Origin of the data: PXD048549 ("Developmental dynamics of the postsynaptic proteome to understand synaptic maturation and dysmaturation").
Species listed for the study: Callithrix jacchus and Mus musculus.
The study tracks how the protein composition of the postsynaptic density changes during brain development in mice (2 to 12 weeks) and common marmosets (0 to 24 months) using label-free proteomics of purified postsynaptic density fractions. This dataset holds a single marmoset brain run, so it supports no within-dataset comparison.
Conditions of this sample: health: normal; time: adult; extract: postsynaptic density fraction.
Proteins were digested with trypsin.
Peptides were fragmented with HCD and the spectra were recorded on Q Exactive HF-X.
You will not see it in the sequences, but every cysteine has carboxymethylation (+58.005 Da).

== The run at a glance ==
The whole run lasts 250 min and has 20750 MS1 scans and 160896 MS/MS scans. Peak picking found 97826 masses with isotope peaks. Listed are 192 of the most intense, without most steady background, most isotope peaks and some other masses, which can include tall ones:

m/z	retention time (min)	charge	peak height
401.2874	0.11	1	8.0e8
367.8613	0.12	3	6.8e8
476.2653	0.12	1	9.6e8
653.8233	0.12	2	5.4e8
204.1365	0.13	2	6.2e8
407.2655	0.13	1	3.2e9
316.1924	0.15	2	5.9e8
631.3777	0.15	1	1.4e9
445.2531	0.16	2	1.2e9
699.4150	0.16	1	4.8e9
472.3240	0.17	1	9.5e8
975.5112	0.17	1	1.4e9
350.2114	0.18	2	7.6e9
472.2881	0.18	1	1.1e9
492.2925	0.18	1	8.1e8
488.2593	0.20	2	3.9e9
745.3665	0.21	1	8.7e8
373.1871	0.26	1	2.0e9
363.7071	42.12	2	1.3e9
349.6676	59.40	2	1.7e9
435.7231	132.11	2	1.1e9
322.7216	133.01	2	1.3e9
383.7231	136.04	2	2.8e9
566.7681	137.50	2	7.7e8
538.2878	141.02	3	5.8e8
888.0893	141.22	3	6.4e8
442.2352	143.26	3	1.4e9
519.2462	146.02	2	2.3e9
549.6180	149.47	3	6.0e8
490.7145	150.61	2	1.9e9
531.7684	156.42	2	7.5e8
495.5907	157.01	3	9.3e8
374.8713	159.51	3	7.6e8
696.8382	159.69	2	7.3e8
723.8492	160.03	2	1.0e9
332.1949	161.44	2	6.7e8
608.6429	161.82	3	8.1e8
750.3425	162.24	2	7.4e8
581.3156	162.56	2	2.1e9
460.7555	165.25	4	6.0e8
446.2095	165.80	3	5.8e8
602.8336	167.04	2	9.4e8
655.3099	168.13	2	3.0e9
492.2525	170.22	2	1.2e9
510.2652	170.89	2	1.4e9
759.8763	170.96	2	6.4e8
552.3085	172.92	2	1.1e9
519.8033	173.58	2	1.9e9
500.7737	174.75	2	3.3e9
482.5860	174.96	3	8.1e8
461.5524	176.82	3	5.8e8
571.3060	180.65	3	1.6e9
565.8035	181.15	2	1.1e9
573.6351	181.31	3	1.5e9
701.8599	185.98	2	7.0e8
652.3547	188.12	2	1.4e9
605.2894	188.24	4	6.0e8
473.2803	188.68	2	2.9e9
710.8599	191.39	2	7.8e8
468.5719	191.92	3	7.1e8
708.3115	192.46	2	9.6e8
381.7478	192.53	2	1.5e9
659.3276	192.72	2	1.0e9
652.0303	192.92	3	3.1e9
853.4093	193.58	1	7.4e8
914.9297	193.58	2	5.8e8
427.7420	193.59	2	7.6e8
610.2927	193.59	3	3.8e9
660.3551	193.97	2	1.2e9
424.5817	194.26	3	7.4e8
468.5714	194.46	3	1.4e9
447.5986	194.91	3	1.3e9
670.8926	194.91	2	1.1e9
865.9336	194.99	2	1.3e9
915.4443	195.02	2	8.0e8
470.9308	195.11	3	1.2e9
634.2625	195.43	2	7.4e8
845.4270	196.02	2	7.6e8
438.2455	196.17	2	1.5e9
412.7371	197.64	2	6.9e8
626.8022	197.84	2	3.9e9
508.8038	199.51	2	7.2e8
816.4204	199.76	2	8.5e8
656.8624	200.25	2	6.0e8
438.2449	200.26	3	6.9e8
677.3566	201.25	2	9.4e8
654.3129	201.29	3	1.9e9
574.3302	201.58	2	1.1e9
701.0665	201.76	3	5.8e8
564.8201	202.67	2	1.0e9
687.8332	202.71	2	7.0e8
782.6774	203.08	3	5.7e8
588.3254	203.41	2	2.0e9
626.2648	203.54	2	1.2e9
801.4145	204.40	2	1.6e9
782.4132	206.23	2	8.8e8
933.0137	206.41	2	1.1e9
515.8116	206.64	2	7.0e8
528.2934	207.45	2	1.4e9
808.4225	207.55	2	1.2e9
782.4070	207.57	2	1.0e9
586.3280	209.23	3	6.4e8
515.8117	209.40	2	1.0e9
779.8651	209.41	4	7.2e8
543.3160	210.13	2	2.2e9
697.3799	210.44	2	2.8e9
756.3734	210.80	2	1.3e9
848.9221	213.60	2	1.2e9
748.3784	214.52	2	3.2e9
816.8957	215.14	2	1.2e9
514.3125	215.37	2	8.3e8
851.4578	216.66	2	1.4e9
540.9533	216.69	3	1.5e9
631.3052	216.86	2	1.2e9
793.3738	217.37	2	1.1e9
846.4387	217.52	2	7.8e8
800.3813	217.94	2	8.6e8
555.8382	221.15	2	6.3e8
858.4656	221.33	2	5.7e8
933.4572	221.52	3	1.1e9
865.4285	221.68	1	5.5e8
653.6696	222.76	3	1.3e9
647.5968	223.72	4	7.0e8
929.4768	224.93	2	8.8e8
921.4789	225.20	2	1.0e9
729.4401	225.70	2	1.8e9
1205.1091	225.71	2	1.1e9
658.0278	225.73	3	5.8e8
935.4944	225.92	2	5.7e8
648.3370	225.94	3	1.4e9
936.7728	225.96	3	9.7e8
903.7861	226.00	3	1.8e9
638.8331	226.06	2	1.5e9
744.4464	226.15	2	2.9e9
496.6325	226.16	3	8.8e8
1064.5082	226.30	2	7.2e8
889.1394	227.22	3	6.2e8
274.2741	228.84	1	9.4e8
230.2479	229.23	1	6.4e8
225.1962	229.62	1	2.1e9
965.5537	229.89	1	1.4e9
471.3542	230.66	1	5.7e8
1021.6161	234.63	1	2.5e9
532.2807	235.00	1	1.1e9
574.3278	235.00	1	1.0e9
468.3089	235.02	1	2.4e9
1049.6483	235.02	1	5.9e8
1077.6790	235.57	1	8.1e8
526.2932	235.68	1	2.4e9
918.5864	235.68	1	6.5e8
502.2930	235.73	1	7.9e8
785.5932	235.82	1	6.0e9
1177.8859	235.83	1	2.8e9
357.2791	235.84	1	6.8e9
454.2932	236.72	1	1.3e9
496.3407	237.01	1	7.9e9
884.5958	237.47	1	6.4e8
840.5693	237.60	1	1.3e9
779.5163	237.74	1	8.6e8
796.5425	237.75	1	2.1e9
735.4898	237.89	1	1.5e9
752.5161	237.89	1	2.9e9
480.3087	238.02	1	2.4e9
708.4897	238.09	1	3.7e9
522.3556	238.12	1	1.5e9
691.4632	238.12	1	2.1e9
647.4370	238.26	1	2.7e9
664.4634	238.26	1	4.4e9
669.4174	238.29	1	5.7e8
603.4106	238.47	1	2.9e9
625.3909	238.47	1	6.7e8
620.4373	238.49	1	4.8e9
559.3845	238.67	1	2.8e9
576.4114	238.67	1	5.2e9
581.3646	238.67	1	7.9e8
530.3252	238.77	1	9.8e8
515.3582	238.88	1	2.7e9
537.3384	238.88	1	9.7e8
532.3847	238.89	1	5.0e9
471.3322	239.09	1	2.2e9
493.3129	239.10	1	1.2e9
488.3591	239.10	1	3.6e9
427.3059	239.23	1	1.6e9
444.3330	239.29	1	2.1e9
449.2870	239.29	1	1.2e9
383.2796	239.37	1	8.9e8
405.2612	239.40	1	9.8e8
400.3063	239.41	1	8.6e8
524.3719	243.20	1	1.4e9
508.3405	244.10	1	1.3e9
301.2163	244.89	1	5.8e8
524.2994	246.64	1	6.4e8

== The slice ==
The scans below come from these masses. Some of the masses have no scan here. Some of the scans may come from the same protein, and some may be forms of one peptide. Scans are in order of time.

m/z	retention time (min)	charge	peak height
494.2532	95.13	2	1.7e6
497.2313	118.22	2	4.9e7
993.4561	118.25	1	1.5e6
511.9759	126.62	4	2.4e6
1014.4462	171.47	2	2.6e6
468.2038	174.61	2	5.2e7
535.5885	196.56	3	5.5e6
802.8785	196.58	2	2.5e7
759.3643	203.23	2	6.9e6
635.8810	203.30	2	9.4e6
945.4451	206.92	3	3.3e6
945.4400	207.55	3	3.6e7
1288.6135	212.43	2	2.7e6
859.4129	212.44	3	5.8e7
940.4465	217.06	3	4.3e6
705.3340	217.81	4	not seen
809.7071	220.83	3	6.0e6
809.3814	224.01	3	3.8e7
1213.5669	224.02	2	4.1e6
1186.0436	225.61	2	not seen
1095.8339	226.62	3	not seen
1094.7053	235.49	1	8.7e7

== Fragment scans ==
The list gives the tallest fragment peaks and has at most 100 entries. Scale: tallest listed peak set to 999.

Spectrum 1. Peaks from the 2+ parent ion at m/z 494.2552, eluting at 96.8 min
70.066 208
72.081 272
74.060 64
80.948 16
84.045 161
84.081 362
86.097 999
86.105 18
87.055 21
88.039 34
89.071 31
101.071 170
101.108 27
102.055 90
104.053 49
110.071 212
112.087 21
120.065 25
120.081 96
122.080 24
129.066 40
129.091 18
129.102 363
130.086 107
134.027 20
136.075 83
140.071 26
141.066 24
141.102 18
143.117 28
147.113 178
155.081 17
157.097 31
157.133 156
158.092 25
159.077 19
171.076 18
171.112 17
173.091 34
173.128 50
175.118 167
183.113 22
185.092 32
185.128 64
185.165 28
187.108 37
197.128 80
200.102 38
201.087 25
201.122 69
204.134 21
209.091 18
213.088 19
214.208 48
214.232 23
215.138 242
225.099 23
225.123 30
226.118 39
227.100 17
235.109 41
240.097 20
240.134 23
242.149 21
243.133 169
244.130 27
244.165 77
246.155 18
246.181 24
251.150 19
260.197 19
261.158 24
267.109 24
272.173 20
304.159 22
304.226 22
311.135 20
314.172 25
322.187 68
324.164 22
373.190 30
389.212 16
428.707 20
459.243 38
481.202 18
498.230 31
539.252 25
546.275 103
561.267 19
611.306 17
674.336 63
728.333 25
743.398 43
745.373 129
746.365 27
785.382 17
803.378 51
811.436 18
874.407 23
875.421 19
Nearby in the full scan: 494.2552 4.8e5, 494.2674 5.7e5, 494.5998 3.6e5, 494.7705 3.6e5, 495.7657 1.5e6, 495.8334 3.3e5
Peptide: LEAQSHFR
Conf.: high, 99%
Assigned peaks: Imm-L/I = 86.097 | a2 = 215.138 | Imm-H = 110.071 | Imm-Q = 101.071 | b2 = 243.133 | y1 = 175.118 | Imm-E-H2O = 84.045 | y6 = 745.373 | y4 = 546.275 | Imm-F = 120.081 | Imm-E = 102.055 | y2 = 322.187 | y5 = 674.336 | y3 = 459.243 | b2-H2O = 225.123 | y6(2+) = 373.190 | b3 = 314.172 | y1-NH3 = 158.092 | y7 = 874.407 | Imm-R-NH3 = 112.087 | y7-H2O(2+) = 428.707

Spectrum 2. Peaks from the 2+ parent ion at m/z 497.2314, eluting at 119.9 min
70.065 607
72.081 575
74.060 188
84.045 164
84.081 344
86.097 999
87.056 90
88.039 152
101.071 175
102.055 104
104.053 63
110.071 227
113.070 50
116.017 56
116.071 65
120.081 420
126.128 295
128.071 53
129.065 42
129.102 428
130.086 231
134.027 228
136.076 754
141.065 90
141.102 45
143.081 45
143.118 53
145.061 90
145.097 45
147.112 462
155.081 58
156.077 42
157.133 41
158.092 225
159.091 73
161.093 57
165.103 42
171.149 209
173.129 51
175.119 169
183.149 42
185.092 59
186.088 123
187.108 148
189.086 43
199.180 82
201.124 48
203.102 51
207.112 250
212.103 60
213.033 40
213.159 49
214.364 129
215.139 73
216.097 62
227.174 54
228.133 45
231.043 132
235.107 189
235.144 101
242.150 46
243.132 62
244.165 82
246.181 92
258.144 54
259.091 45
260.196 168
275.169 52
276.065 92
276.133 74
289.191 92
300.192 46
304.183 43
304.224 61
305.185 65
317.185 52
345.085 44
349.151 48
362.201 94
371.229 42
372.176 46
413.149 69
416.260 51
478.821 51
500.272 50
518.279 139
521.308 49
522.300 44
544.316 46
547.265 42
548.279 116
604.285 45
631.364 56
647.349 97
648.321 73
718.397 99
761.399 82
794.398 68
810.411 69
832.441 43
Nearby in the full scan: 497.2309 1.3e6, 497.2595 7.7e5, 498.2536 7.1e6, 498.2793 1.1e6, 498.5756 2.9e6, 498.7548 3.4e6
Peptide: CNSLEEIK
Conf.: fairly high, 90%
Assigned peaks: Imm-L/I = 86.097 | y1 = 147.112 | y1-H2O = 129.102 | Imm-K-NH3 = 84.081 | y1-NH3 = 130.086 | a1 = 134.027 | y2 = 260.196 | Imm-E-H2O = 84.045 | y4 = 518.279 | Imm-E = 102.055 | y6 = 718.397 | b2 = 276.065 | Imm-N = 87.056 | y5 = 631.364 | y4-H2O = 500.272 | internal-LEE = 372.176 | b3-H2O = 345.085 | y7 = 832.441 | y3-H2O = 371.229

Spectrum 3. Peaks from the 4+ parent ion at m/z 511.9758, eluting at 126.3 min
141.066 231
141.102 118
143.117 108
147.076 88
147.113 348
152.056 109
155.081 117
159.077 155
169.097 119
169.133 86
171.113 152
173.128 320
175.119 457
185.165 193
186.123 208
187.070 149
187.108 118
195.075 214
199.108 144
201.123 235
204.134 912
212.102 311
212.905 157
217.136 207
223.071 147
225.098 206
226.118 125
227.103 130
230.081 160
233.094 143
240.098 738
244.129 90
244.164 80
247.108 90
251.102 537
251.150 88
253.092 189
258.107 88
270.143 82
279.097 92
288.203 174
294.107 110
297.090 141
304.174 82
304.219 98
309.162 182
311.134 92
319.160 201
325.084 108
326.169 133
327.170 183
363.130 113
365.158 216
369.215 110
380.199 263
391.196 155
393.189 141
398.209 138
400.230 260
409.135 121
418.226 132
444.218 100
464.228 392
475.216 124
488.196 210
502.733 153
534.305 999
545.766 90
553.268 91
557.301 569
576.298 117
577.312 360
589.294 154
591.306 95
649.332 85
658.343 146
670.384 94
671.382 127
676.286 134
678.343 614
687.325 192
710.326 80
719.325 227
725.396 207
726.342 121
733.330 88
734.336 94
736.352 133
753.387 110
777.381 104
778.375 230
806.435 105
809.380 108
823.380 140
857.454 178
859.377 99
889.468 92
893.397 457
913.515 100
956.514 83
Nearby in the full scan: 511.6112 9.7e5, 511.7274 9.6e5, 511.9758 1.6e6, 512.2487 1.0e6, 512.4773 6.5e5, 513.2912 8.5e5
Peptide: EQADYCVSHM(+15.99)KPYVDGK isolated at M+1
Conf.: high, 99%
Assigned peaks: y2 = 204.134 | b2-H2O = 240.098 | y6 = 678.343 | y1 = 147.113 | y12(2+) = 719.325 | y2-H2O = 186.123 | y3 = 319.160 | y12-CH4SO(2+) = 687.325 | y10(2+) = 589.294 | y10(3+) = 393.189 | y4 = 418.226 | internal-PYVD = 475.216 | y2-NH3 = 187.108 | y7 = 806.435 | y8-CH4SO = 889.468 | b3-H2O = 311.134 | y9(2+) = 545.766 | b2 = 258.107 | y12-H2O(2+) = 710.326

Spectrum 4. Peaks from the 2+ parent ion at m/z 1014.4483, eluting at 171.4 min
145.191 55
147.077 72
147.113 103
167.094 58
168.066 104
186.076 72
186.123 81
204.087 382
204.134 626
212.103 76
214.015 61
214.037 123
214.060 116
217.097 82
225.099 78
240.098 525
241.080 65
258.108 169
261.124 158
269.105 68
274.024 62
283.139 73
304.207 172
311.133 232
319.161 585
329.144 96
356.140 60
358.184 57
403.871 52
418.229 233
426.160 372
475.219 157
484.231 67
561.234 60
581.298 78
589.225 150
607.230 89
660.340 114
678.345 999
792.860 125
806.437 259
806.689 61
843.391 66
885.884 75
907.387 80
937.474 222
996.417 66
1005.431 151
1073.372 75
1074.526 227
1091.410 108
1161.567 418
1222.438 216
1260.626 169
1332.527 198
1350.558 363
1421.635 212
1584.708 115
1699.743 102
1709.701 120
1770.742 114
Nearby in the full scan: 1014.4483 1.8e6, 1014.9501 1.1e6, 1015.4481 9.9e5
Peptide: EQADYCVSHMKPYVDGK
Conf.: high, 99%
Assigned peaks: y6 = 678.345 | y2 = 204.134 | y3 = 319.161 | b2-H2O = 240.098 | y10 = 1161.567 | b4-H2O = 426.160 | b11 = 1350.558 | y7 = 806.437 | y4 = 418.229 | b3-H2O = 311.133 | y9 = 1074.526 | y8 = 937.474 | b10 = 1222.438 | y12 = 1421.635 | b11-H2O = 1332.527 | y11 = 1260.626 | b2 = 258.108 | internal-PY = 261.124 | internal-PYVD = 475.219 | parent-H2O(2+) = 1005.431 | b5-H2O = 589.225 | y13(2+) = 792.860 | b14 = 1709.701 | y13 = 1584.708 | y6-H2O = 660.340 | b9 = 1091.410 | y1 = 147.113 | y14 = 1699.743 | b3 = 329.144 | b5 = 607.230 | y2-H2O = 186.123 | y5 = 581.298 | internal-SH = 225.099 | y15(2+) = 885.884 | internal-HM = 269.105 | internal-SHMK = 484.231 | b2-NH3 = 241.080 | internal-SHM = 356.140

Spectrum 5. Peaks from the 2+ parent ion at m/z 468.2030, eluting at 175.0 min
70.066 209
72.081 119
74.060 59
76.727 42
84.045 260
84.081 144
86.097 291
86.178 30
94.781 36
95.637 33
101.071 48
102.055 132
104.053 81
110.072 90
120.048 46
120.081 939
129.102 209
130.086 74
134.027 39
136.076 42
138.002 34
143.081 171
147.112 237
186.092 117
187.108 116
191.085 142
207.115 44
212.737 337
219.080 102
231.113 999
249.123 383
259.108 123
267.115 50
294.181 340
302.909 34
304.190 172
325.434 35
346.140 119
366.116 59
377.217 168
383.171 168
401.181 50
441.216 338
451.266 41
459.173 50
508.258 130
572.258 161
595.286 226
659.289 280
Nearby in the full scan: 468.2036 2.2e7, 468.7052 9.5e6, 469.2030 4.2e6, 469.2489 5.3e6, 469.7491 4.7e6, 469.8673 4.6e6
Peptide: EFSMM(+15.99)FK
Conf.: fairly high, 95%
Assigned peaks: Imm-F = 120.081 | a2 = 249.123 | y2 = 294.181 | y3 = 441.216 | y5 = 659.289 | Imm-E-H2O = 84.045 | y1 = 147.112 | y5-CH4SO = 595.286 | y1-H2O = 129.102 | y3-CH4SO = 377.217 | y4 = 572.258 | Imm-K-NH3 = 84.081 | a1 = 102.055 | y4-CH4SO = 508.258 | b2-H2O = 259.108 | b3-H2O = 346.140 | Imm-M = 104.053 | y1-NH3 = 130.086 | internal-SMM(+15.99) = 366.116

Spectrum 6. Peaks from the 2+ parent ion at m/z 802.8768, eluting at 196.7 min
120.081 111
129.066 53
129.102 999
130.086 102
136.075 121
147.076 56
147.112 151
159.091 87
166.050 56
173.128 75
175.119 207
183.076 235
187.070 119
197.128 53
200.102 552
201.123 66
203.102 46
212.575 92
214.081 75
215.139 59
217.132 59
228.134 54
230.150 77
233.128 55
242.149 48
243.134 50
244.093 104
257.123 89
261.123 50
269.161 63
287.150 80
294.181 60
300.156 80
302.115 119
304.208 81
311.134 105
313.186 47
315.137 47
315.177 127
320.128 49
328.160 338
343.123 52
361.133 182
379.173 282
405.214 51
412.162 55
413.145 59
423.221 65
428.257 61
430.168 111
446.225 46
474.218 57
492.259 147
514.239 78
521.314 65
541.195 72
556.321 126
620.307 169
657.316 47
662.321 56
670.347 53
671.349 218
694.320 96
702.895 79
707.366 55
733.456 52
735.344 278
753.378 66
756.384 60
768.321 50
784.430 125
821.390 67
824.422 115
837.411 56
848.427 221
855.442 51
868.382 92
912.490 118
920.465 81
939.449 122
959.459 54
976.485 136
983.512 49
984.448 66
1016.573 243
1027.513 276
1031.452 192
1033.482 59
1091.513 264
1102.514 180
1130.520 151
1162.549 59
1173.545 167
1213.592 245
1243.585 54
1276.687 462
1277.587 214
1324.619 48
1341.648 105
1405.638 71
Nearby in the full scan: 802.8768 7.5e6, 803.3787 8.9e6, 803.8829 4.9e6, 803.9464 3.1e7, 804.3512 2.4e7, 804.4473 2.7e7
Peptide: AQQWDQLDQLGM(+15.99)R
Conf.: high, 99%
Assigned peaks: b2 = 200.102 | b3 = 328.160 | y3 = 379.173 | y6 = 735.344 | y9-CH4SO = 1027.513 | y9 = 1091.513 | y10-CH4SO = 1213.592 | b2-NH3 = 183.076 | y7 = 848.427 | y6-CH4SO = 671.349 | y10 = 1277.587 | y1 = 175.119 | y4 = 492.259 | y8 = 976.485 | y3-CH4SO = 315.177 | y5-CH4SO = 556.321 | y7-CH4SO = 784.430 | y8-CH4SO = 912.490 | internal-QWD = 430.168 | b3-NH3 = 311.134 | y11-CH4SO = 1341.648 | y11-H2O(2+) = 694.320 | Imm-W = 159.091 | b4 = 514.239 | y11 = 1405.638 | y4-CH4SO = 428.257 | y8-NH3 = 959.459

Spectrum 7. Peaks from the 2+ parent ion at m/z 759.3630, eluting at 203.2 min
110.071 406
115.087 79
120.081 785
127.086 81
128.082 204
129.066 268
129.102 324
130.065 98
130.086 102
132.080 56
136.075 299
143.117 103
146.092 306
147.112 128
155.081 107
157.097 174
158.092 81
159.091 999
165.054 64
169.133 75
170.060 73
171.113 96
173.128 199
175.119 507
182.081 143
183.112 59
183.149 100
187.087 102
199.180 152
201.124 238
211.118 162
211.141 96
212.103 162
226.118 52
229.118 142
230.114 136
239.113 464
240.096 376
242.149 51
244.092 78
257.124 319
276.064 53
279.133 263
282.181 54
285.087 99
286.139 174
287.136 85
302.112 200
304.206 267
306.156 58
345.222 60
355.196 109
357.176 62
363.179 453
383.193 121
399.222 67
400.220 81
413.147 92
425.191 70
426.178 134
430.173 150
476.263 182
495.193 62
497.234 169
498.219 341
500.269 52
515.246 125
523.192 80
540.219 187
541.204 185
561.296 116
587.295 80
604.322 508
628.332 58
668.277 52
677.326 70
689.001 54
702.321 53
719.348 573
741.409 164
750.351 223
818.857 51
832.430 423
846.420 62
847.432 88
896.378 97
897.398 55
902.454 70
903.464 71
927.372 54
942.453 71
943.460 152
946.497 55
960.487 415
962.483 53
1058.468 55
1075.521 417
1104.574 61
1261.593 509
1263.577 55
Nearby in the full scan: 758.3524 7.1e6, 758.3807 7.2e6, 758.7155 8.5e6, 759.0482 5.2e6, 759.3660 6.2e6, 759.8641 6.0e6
Peptide: QQWDQLDQLGMR
Conf.: high, 99%
Assigned peaks: Imm-W = 159.091 | y6 = 719.348 | y10 = 1261.593 | y5 = 604.322 | y1 = 175.119 | b2-H2O = 239.113 | y3 = 363.179 | y7 = 832.430 | y9 = 1075.521 | y8 = 960.487 | b2-NH3 = 240.096 | b2 = 257.124 | internal-LD-CO = 201.124 | parent-H2O(2+) = 750.351 | internal-WD = 302.112 | b4-H2O = 540.219 | b4-NH3 = 541.204 | y4 = 476.263 | y8-NH3 = 943.460 | internal-QWD = 430.173 | internal-LD = 229.118 | b3-NH3 = 426.178 | internal-LG-CO = 143.117 | b7-H2O = 896.378 | internal-LG = 171.113 | y1-NH3 = 158.092 | y5-NH3 = 587.295 | internal-DQ = 244.092 | b3-H2O = 425.191 | internal-DQL = 357.176 | y2 = 306.156 | y6-NH3 = 702.321 | b5-H2O = 668.277 | internal-QL = 242.149

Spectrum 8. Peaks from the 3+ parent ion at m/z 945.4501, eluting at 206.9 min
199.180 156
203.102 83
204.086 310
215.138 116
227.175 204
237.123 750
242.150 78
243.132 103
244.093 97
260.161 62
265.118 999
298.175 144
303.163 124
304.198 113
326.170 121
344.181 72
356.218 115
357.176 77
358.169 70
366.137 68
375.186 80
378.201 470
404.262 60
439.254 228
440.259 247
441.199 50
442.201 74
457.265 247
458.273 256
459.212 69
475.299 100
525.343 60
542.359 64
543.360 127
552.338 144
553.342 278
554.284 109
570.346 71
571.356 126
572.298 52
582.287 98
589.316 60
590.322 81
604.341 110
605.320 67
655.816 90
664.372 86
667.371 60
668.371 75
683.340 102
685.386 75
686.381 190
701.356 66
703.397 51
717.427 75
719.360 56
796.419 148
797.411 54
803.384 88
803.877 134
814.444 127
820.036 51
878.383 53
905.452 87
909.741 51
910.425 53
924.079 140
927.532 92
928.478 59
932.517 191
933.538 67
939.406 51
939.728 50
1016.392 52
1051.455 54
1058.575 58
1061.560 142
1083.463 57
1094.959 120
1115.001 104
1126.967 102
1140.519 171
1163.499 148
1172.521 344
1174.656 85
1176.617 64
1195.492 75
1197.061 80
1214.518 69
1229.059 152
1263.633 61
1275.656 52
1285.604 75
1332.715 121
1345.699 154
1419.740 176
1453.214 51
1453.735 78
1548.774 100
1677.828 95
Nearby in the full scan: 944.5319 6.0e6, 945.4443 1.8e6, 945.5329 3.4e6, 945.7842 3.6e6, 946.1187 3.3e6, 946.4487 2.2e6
Peptide: TYLLDGSCM(+15.99)VEESGTLESQLEATKR
Conf.: fairly high, 90%
Assigned peaks: b2 = 265.118 | a2 = 237.123 | b3 = 378.201 | y21(2+) = 1172.521 | y4-NH3 = 458.273 | y8 = 932.517 | y13 = 1419.740 | y21-CH4SO(2+) = 1140.519 | y22(2+) = 1229.059 | y21-H2O(2+) = 1163.499 | y9 = 1061.560 | internal-TLE-H2O = 326.170 | y12 = 1332.715 | y5 = 604.341 | y20(2+) = 1115.001 | y4 = 475.299 | y14 = 1548.774 | y15 = 1677.828 | y22-CH4SO(2+) = 1197.061 | y6 = 717.427 | y23(2+) = 1285.604 | internal-TLE = 344.181 | y3 = 404.262

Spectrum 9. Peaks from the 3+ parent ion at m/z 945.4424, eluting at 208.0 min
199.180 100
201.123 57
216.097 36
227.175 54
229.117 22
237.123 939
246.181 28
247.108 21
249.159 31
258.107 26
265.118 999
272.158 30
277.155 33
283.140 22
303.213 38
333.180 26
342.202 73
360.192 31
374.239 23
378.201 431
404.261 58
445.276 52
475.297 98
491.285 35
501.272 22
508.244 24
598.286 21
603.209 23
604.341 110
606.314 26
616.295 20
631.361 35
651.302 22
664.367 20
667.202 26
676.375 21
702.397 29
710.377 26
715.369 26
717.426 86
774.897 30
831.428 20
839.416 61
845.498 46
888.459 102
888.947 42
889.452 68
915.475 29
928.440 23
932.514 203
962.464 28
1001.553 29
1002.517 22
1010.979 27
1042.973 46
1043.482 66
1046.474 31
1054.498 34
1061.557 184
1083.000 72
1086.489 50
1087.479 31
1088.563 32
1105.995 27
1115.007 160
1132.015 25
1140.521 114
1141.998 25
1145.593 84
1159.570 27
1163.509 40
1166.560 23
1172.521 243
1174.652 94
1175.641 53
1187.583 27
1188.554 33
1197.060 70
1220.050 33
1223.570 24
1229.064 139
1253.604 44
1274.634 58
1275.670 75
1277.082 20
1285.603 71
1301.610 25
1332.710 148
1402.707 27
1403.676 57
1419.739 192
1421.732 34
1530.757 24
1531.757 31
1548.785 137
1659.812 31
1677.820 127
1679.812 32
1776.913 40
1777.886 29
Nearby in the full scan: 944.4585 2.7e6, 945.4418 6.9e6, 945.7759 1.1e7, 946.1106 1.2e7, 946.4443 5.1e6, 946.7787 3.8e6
The same precursor as scan 8. The peaks in common include scan 8's y12, y13, y14, y15, y20(2+), y21(2+), y22(2+) and y23(2+).
Peptide: TYLLDGSCM(+15.99)VEESGTLESQLEATKR
Conf.: high, 99%
Assigned peaks: b2 = 265.118 | a2 = 237.123 | b3 = 378.201 | y21(2+) = 1172.521 | y8 = 932.514 | y13 = 1419.739 | y9 = 1061.557 | y20(2+) = 1115.007 | y12 = 1332.710 | y22(2+) = 1229.064 | y14 = 1548.785 | y15 = 1677.820 | y21-CH4SO(2+) = 1140.521 | y5 = 604.341 | internal-LL-CO = 199.180 | y4 = 475.297 | y10 = 1174.652 | y6 = 717.426 | internal-LLD = 342.202 | y20-CH4SO(2+) = 1083.000 | y23(2+) = 1285.603 | y22-CH4SO(2+) = 1197.060 | y16(2+) isotope = 889.452 | y18(2+) isotope = 1043.482 | y15(2+) = 839.416 | y3 = 404.261 | internal-LD-CO = 201.123 | internal-LL = 227.175 | y19(2+) = 1086.489 | y18(2+) = 1042.973 | y23-CH4SO(2+) = 1253.604 | y16(2+) = 888.947 | y16 = 1776.913 | y21-H2O(2+) = 1163.509 | y2 = 303.213 | internal-SQ = 216.097 | b4 = 491.285 | y19-CH4SO(2+) = 1054.498 | internal-YL = 277.155 | y22-H2O(2+) = 1220.050 | b3-H2O = 360.192 | y14-NH3 = 1531.757 | internal-YL-CO = 249.159 | y15-H2O = 1659.812 | y14(2+) = 774.897 | internal-GTL = 272.158 | y8-NH3 = 915.475 | y17(2+) = 962.464 | y13-NH3 = 1402.707 | y18-CH4SO(2+) = 1010.979 | y20-H2O(2+) = 1105.995 | y13(2+) = 710.377 | b5 = 606.314 | y14-H2O = 1530.757 | internal-LD = 229.117 | b2-H2O = 247.108 | y23-NH3(2+) = 1277.082

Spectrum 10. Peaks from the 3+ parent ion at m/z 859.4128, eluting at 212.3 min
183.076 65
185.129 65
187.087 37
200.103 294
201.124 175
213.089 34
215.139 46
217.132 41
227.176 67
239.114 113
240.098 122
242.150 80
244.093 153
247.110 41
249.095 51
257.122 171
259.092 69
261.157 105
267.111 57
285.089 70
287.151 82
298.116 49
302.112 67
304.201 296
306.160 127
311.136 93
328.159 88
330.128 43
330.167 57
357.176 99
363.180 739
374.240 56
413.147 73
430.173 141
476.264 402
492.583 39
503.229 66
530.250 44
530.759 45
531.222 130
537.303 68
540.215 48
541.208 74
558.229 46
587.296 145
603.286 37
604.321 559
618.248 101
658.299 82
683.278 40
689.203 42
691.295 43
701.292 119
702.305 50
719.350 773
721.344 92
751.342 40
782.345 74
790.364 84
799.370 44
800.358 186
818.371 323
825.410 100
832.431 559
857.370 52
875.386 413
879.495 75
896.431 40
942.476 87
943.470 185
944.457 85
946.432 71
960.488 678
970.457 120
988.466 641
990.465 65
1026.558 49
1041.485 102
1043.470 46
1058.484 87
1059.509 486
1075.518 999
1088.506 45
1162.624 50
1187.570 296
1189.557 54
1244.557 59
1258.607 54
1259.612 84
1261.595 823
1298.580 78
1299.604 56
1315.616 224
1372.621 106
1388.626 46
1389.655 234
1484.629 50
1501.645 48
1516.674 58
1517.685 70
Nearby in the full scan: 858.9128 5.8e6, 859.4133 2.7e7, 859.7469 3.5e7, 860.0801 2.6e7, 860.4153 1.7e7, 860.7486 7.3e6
Relative to scan 7, this peptide measures about 1058.51 Da heavier. The peaks in common include scan 7's y3, y4, y5, y6, y7, y8, y9 and y10. Moved by the same mass: scan 7's b2 to 1315.616 (b12 here).
Peptide: YTEHSTVGLAQQWDQLDQLGMR
Conf.: high, 99%
Assigned peaks: y9 = 1075.518 | y10 = 1261.595 | y6 = 719.350 | y3 = 363.180 | y8 = 960.488 | b9 = 988.466 | y5 = 604.321 | y7 = 832.431 | b10 = 1059.509 | b8 = 875.386 | y4 = 476.264 | b7 = 818.371 | b11 = 1187.570 | internal-AQ = 200.103 | y11 = 1389.655 | b12 = 1315.616 | b7-H2O = 800.358 | y8-NH3 = 943.470 | internal-QQ = 257.122 | internal-DQ = 244.093 | y5-NH3 = 587.296 | internal-QWD = 430.173 | b4 = 531.222 | y2 = 306.160 | b9-H2O = 970.457 | b6-H2O = 701.292 | y11-NH3 = 1372.621 | b10-H2O = 1041.485 | b5 = 618.248 | internal-DQL = 357.176 | internal-AQQ = 328.159 | y9-NH3 = 1058.484 | y8-H2O = 942.476 | internal-QL = 242.150 | internal-WD = 302.112 | internal-LA = 185.129 | y10-NH3 = 1244.557 | b8-H2O = 857.370 | internal-QQWD = 558.229 | b10(2+) = 530.250 | b2-H2O = 247.110
Further peaks fit a co-eluting peptide: SIEEACFTLQYLNK, 2+, precursor 858.91. Ions: b2 = 201.124 | y2 = 261.157 | b3 = 330.167 | y3 = 374.240 | y4 = 537.303 | y7 = 879.495 | y8 = 1026.558 | y10 = 1258.607

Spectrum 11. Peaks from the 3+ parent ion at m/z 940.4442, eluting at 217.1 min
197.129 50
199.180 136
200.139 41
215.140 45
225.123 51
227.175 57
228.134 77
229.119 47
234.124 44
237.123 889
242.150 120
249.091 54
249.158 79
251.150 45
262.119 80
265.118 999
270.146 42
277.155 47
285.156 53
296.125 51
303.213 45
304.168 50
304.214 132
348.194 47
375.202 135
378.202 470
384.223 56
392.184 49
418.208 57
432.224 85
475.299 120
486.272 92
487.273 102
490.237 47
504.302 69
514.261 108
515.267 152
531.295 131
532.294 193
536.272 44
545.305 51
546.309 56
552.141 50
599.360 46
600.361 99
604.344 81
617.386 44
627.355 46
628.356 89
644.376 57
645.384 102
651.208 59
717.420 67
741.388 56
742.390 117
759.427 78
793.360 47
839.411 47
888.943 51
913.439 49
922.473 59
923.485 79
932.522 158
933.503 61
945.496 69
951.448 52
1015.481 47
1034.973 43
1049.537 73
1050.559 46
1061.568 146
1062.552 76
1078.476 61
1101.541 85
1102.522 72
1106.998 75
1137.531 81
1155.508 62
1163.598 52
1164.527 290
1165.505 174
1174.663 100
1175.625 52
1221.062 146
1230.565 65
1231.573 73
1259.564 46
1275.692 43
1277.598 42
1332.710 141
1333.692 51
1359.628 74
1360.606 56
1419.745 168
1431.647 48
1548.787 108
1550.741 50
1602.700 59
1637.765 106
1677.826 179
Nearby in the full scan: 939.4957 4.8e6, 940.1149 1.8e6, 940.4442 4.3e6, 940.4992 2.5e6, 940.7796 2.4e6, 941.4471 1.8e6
Peptide: TYLLDGSCMVEESGTLESQLEATKR isolated at M+1
Conf.: high, 99%
Assigned peaks: b2 = 265.118 | a2 = 237.123 | b3 = 378.202 | y21(2+) = 1164.527 | y15 = 1677.826 | y13 = 1419.745 | y8 = 932.522 | y22(2+) = 1221.062 | y9 = 1061.568 | y12 = 1332.710 | internal-LL-CO = 199.180 | y4 = 475.299 | internal-QL = 242.150 | y14 = 1548.787 | y10 = 1174.663 | y5 = 604.344 | internal-YL-CO = 249.158 | y20(2+) = 1106.998 | y6 = 717.420 | y21-H2O(2+) = 1155.508 | y19(2+) = 1078.476 | internal-LL = 227.175 | y16(2+) = 888.943 | internal-TL-H2O = 197.129 | y15(2+) = 839.411 | internal-LD = 229.119 | internal-YL = 277.155 | y2 = 303.213 | internal-TL = 215.140 | y18(2+) = 1034.973 | y11 = 1275.692 | y23(2+) = 1277.598

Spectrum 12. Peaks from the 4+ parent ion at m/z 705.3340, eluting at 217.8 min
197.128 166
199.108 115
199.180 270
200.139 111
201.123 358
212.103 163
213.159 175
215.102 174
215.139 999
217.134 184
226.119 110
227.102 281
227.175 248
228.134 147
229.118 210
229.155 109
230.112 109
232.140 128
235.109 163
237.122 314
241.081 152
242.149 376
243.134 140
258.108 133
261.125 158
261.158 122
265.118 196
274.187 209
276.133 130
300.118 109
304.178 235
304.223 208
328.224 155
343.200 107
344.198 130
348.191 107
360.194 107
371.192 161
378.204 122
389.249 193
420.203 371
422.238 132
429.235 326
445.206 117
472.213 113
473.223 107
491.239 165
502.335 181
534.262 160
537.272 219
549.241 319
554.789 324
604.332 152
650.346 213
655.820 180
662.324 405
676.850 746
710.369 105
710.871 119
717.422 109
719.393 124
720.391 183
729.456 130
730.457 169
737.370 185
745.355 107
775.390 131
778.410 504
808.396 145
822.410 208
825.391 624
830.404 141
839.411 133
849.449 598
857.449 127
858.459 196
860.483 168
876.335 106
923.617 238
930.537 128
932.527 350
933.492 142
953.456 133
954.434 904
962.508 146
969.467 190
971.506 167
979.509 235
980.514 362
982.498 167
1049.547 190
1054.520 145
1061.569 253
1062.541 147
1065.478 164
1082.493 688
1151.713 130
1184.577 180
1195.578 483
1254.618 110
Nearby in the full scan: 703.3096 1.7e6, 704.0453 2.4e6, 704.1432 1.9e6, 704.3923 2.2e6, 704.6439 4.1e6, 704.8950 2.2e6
Against scan 9, the neutral mass is about 16.00 Da lighter. Shared peaks include that scan's b2, b3, y5, y6, y8, y9, y13(2+) and y15(2+).
Peptide: TYLLDGSCMVEESGTLESQLEATKR
Conf.: fairly high, 90%
Assigned peaks: y8 = 932.527 | a2 = 237.122 | y9 = 1061.569 | b2 = 265.118 | y5 = 604.332 | y15-H2O(2+) = 830.404 | y15(2+) = 839.411 | b3 = 378.204 | y13(2+) isotope = 710.871 | y6 = 717.422 | b3-H2O = 360.194 | y13(2+) = 710.369
Further peaks fit a co-eluting peptide: WFHPNITGVEAENLLLTR, 3+, precursor 704.04. Ions: y3 = 389.249 | y4 = 502.335 | y6 = 729.456 | b8 = 953.456

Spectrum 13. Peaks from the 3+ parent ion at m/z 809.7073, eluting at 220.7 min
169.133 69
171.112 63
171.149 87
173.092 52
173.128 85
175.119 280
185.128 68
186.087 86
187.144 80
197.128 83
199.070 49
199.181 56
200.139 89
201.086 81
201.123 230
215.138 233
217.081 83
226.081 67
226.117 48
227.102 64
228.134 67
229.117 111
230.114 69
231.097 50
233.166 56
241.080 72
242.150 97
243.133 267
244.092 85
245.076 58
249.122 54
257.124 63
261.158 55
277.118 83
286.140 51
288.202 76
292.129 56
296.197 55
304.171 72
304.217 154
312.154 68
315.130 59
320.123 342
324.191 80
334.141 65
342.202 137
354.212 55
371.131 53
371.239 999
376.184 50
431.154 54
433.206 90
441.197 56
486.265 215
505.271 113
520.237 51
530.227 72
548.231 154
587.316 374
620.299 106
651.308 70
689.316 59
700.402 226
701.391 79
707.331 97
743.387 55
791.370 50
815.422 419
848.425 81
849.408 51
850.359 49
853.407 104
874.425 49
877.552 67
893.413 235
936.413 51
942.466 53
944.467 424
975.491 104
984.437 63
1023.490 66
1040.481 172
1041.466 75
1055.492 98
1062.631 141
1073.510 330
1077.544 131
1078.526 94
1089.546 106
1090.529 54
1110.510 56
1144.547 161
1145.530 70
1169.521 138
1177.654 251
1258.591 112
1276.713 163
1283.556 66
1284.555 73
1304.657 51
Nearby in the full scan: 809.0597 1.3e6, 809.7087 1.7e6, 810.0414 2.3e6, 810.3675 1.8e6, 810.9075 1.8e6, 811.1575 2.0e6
Peptide: KASAFN(+0.98)SWFENAEEDLTDPVR
Conf.: fairly high, 95%
Assigned peaks: y3 = 371.239 | y8 = 944.467 | y7 = 815.422 | y5 = 587.316 | y9 = 1073.510 | y1 = 175.119 | b8 = 893.413 | internal-LT = 215.138 | internal-DL-CO = 201.123 | y6 = 700.402 | y4 = 486.265 | b9 = 1040.481 | y10 = 1144.547 | b10 = 1169.521 | b5 = 505.271 | y11 = 1258.591 | internal-DL = 229.117 | b6 = 620.299 | y9-H2O = 1055.492 | b7 = 707.331 | b2 = 200.139 | internal-NA = 186.087 | internal-EN = 244.092 | internal-FE = 277.118 | internal-TD = 217.081 | internal-PV = 197.128 | internal-AE = 201.086 | internal-LT-CO = 187.144 | b11 isotope = 1284.555 | internal-ASA = 230.114 | internal-PV-CO = 169.133 | internal-DPV = 312.154 | internal-EN-H2O = 226.081 | b11 = 1283.556 | internal-AFN(+0.98) = 334.141 | b7-H2O = 689.316 | internal-ENA = 315.130 | internal-ED = 245.076 | y3-NH3 = 354.212 | internal-FE-CO = 249.122 | internal-AE-CO = 173.092 | internal-TD-H2O = 199.070

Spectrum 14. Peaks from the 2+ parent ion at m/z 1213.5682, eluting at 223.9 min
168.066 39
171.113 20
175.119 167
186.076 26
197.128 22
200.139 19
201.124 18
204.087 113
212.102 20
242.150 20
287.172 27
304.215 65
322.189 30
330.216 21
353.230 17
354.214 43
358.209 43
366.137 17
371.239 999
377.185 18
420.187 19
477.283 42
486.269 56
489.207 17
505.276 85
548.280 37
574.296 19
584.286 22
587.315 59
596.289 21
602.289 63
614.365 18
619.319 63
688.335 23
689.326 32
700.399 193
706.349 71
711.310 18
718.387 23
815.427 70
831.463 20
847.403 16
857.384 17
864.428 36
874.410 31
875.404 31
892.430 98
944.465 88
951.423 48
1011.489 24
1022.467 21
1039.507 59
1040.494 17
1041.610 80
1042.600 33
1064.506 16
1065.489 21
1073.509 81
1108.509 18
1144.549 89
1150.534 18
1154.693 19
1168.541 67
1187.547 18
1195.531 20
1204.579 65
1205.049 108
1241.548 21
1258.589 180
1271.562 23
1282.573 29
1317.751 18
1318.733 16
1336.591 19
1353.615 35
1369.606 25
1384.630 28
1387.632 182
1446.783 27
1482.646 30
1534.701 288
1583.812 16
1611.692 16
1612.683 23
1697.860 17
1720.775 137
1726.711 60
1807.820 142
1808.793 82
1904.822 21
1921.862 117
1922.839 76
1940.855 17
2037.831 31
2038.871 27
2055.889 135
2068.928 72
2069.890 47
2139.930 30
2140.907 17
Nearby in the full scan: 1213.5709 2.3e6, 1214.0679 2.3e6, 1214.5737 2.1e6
Against scan 13, this peptide measures about 0.98 Da lighter. The peaks in common include scan 13's y4, y5, y6, y7, y8, y9, y10 and y11. Moved by the same mass: that scan's b6 to 619.319, b7 to 706.349, b8 to 892.430, b9 to 1039.507, b10 to 1168.541.
Peptide: KASAFNSWFENAEEDLTDPVR
Conf.: high, 99%
Assigned peaks: y3 = 371.239 | y13 = 1534.701 | y6 = 700.399 | y12 = 1387.632 | y11 = 1258.589 | y1 = 175.119 | y15 = 1807.820 | y14 = 1720.775 | b18 = 2055.889 | y16 = 1921.862 | parent-NH3(2+) = 1205.049 | b8 = 892.430 | y10 = 1144.549 | y8 = 944.465 | b5 = 505.276 | y9 = 1073.509 | b17-H2O = 1922.839 | y17 = 2068.928 | b7 = 706.349 | y7 = 815.427 | b10 = 1168.541 | parent-H2O(2+) = 1204.579 | b6 = 619.319 | b6-NH3 = 602.289 | b15 = 1726.711 | y5 = 587.315 | b9 = 1039.507 | y4 = 486.269 | b4 = 358.209 | y3-NH3 = 354.214 | a5 = 477.283 | b12 = 1353.615 | b7-NH3 = 689.326 | b8-NH3 = 875.404 | b8-H2O = 874.410 | b13 = 1482.646 | y18 = 2139.930 | b11 = 1282.573 | b3 = 287.172 | b18-NH3 = 2038.871 | y12-H2O = 1369.606 | b14 isotope = 1612.683 | b7-H2O = 688.335 | internal-PV = 197.128 | b9-NH3 = 1022.467 | y16-NH3 = 1904.822 | y11-NH3 = 1241.548 | a4 = 330.216 | internal-SAFN = 420.187 | b2 = 200.139 | b12-NH3 = 1336.591 | b10-H2O = 1150.534 | y3-H2O = 353.230 | b17 = 1940.855 | b14 = 1611.692

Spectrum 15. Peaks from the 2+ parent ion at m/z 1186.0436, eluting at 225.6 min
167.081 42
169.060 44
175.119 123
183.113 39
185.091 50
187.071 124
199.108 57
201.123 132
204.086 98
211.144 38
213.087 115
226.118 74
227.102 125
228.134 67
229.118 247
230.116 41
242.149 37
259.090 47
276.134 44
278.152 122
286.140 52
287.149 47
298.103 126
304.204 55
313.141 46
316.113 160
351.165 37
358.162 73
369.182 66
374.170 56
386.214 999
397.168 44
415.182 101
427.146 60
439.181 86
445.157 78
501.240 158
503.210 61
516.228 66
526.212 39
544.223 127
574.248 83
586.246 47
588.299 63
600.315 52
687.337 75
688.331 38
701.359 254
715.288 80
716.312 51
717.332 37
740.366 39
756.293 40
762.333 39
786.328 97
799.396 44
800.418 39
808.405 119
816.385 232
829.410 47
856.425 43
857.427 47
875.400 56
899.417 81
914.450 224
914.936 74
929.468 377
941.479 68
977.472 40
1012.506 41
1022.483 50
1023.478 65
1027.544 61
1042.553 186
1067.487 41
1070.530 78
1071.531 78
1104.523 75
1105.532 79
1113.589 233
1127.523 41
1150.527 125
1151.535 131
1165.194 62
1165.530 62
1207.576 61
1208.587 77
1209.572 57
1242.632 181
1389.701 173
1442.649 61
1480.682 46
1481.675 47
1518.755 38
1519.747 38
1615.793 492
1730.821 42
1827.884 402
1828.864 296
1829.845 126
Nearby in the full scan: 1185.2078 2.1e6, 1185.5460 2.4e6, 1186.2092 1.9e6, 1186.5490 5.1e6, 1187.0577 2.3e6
Peptide: VEEGEPDPEFEAILDTVDPNR
Conf.: high, 99%
Assigned peaks: y3 = 386.214 | y14 = 1615.793 | y16 = 1827.884 | y8 = 929.468 | y6 = 701.359 | b2 = 229.118 | y10 = 1113.589 | y7 = 816.385 | y16(2+) = 914.450 | y9 = 1042.553 | y11 = 1242.632 | y12 = 1389.701 | internal-EEG = 316.113 | y4 = 501.240 | a2 = 201.123 | b5 = 544.223 | internal-EEG-H2O = 298.103 | internal-EP = 227.102 | internal-EG = 187.071 | y1 = 175.119 | y14(2+) = 808.405 | internal-PD = 213.087 | b4 = 415.182 | internal-EPDP = 439.181 | internal-PEFEA = 574.248 | internal-EEGE = 445.157 | internal-PEFEAI = 687.337 | b3 = 358.162 | y3-NH3 = 369.182 | a5 = 516.228 | b13 = 1442.649 | internal-PEFE = 503.210 | internal-EP-CO = 199.108 | internal-PEF = 374.170 | y5 = 600.315 | internal-PD-CO = 185.091 | internal-EE = 259.090 | b4-H2O = 397.168 | internal-EG-H2O = 169.060 | y14-H2O(2+) = 799.396 | y15 = 1730.821 | y20-H2O(2+) = 1127.523 | b5-H2O = 526.212 | y13 isotope = 1519.747 | y13 = 1518.755

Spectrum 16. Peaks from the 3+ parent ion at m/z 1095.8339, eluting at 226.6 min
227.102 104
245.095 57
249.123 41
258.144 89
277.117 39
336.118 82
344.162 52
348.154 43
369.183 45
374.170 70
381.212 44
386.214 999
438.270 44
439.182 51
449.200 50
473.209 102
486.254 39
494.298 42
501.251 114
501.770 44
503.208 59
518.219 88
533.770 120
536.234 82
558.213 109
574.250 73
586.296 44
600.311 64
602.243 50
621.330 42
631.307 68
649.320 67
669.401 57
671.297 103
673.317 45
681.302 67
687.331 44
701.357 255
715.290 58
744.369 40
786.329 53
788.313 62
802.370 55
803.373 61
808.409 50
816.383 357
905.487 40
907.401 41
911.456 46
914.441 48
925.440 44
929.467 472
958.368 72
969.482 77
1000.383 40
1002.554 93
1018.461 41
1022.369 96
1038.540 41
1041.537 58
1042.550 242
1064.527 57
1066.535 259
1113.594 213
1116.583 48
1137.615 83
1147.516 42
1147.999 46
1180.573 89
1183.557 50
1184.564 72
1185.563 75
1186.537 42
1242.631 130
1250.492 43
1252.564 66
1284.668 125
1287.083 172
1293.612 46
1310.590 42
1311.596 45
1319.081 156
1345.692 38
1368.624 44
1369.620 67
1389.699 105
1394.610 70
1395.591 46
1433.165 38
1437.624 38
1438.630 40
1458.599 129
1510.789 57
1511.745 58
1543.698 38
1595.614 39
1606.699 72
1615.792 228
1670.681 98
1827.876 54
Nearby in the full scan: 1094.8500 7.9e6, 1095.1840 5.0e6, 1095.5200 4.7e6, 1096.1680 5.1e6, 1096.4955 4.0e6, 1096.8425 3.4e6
Against scan 15, this peptide measures about 914.41 Da heavier. The peaks in common include scan 15's y8, y9, y10, y11, y12, y14, y16 and y16(2+). Shifted by that mass: that scan's b5 to 1458.599 (b13 here).
Peptide: SLGYDLPM(+15.99)VEEGEPDPEFEAILDTVDPNR, carrying a sodium ion in place of a proton (+21.982 Da) at an undetermined site
Conf.: fairly high, 90%
Assigned peaks: y3 = 386.214 | y8 = 929.467 | y7 = 816.383 | y6 = 701.357 | y9 = 1042.550 | y14 = 1615.792 | y10 = 1113.594 | y23-CH4SO(2+) = 1287.083 | y23(2+) = 1319.081 | y11 = 1242.631 | b13 = 1458.599 | y12 = 1389.699 | internal-PE = 227.102 | internal-DLPM(+15.99) = 473.209 | b15 = 1670.681 | b3 = 258.144 | b5-H2O = 518.219 | internal-GYD = 336.118 | b5 = 536.234 | internal-PEFEA = 574.250 | internal-PEF = 374.170 | b13-CH4SO = 1394.610 | b6-H2O = 631.307 | b6 = 649.320 | y5 = 600.311 | internal-PDPEFE = 715.290 | internal-PM(+15.99) = 245.095 | y16 = 1827.876 | internal-PM(+15.99)V = 344.162 | internal-PDPE = 439.182 | internal-LGYD = 449.200 | y16(2+) = 914.441 | y8-H2O = 911.456 | internal-PEFEAI = 687.331 | internal-FEA = 348.154 | y20(2+) = 1147.516 | y18(2+) = 1018.461 | internal-EF-CO = 249.123 | internal-EF = 277.117

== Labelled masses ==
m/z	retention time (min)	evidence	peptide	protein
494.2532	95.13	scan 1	LEAQSHFR	SPTAN1
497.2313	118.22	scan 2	CNSLEEIK	SPTAN1
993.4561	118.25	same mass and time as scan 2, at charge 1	CNSLEEIK	SPTAN1
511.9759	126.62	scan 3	EQADYCVSHM(+15.99)KPYVDGK isolated at M+1	SPTAN1
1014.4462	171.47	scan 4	EQADYCVSHMKPYVDGK	SPTAN1
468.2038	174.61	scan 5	EFSMM(+15.99)FK	SPTAN1
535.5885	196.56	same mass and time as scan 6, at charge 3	AQQWDQLDQLGM(+15.99)R	SPTAN1
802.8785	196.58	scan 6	AQQWDQLDQLGM(+15.99)R	SPTAN1
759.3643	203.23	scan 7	QQWDQLDQLGMR	SPTAN1
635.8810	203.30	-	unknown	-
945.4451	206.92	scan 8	TYLLDGSCM(+15.99)VEESGTLESQLEATKR	SPTAN1
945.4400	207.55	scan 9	TYLLDGSCM(+15.99)VEESGTLESQLEATKR	SPTAN1
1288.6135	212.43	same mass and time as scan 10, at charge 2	YTEHSTVGLAQQWDQLDQLGMR	SPTAN1
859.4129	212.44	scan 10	YTEHSTVGLAQQWDQLDQLGMR	SPTAN1
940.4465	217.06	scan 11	TYLLDGSCMVEESGTLESQLEATKR isolated at M+1	SPTAN1
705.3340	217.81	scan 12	TYLLDGSCMVEESGTLESQLEATKR	SPTAN1
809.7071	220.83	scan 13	KASAFN(+0.98)SWFENAEEDLTDPVR	SPTAN1
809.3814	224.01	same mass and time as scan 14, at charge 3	KASAFNSWFENAEEDLTDPVR	SPTAN1
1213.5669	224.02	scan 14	KASAFNSWFENAEEDLTDPVR	SPTAN1
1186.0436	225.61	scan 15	VEEGEPDPEFEAILDTVDPNR	SPTAN1
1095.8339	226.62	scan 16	SLGYDLPM(+15.99)VEEGEPDPEFEAILDTVDPNR with a sodium ion in place of a proton (+21.982 Da) (unlocalised)	SPTAN1
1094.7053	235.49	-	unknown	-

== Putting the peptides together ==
- Scans 1, 2, 3, 4, 5, 6, 7, 8, 9, 10, 11, 12, 13, 14, 15 and 16: 11 peptides of Spectrin alpha chain, non-erythrocytic 1 (SPTAN1, U3CBW2). These scans cover residues 2085-2092, 2104-2132, 2231-2255, 2287-2308, 2332-2338, 2359-2387 and 2441-2457 of its 2477 residues.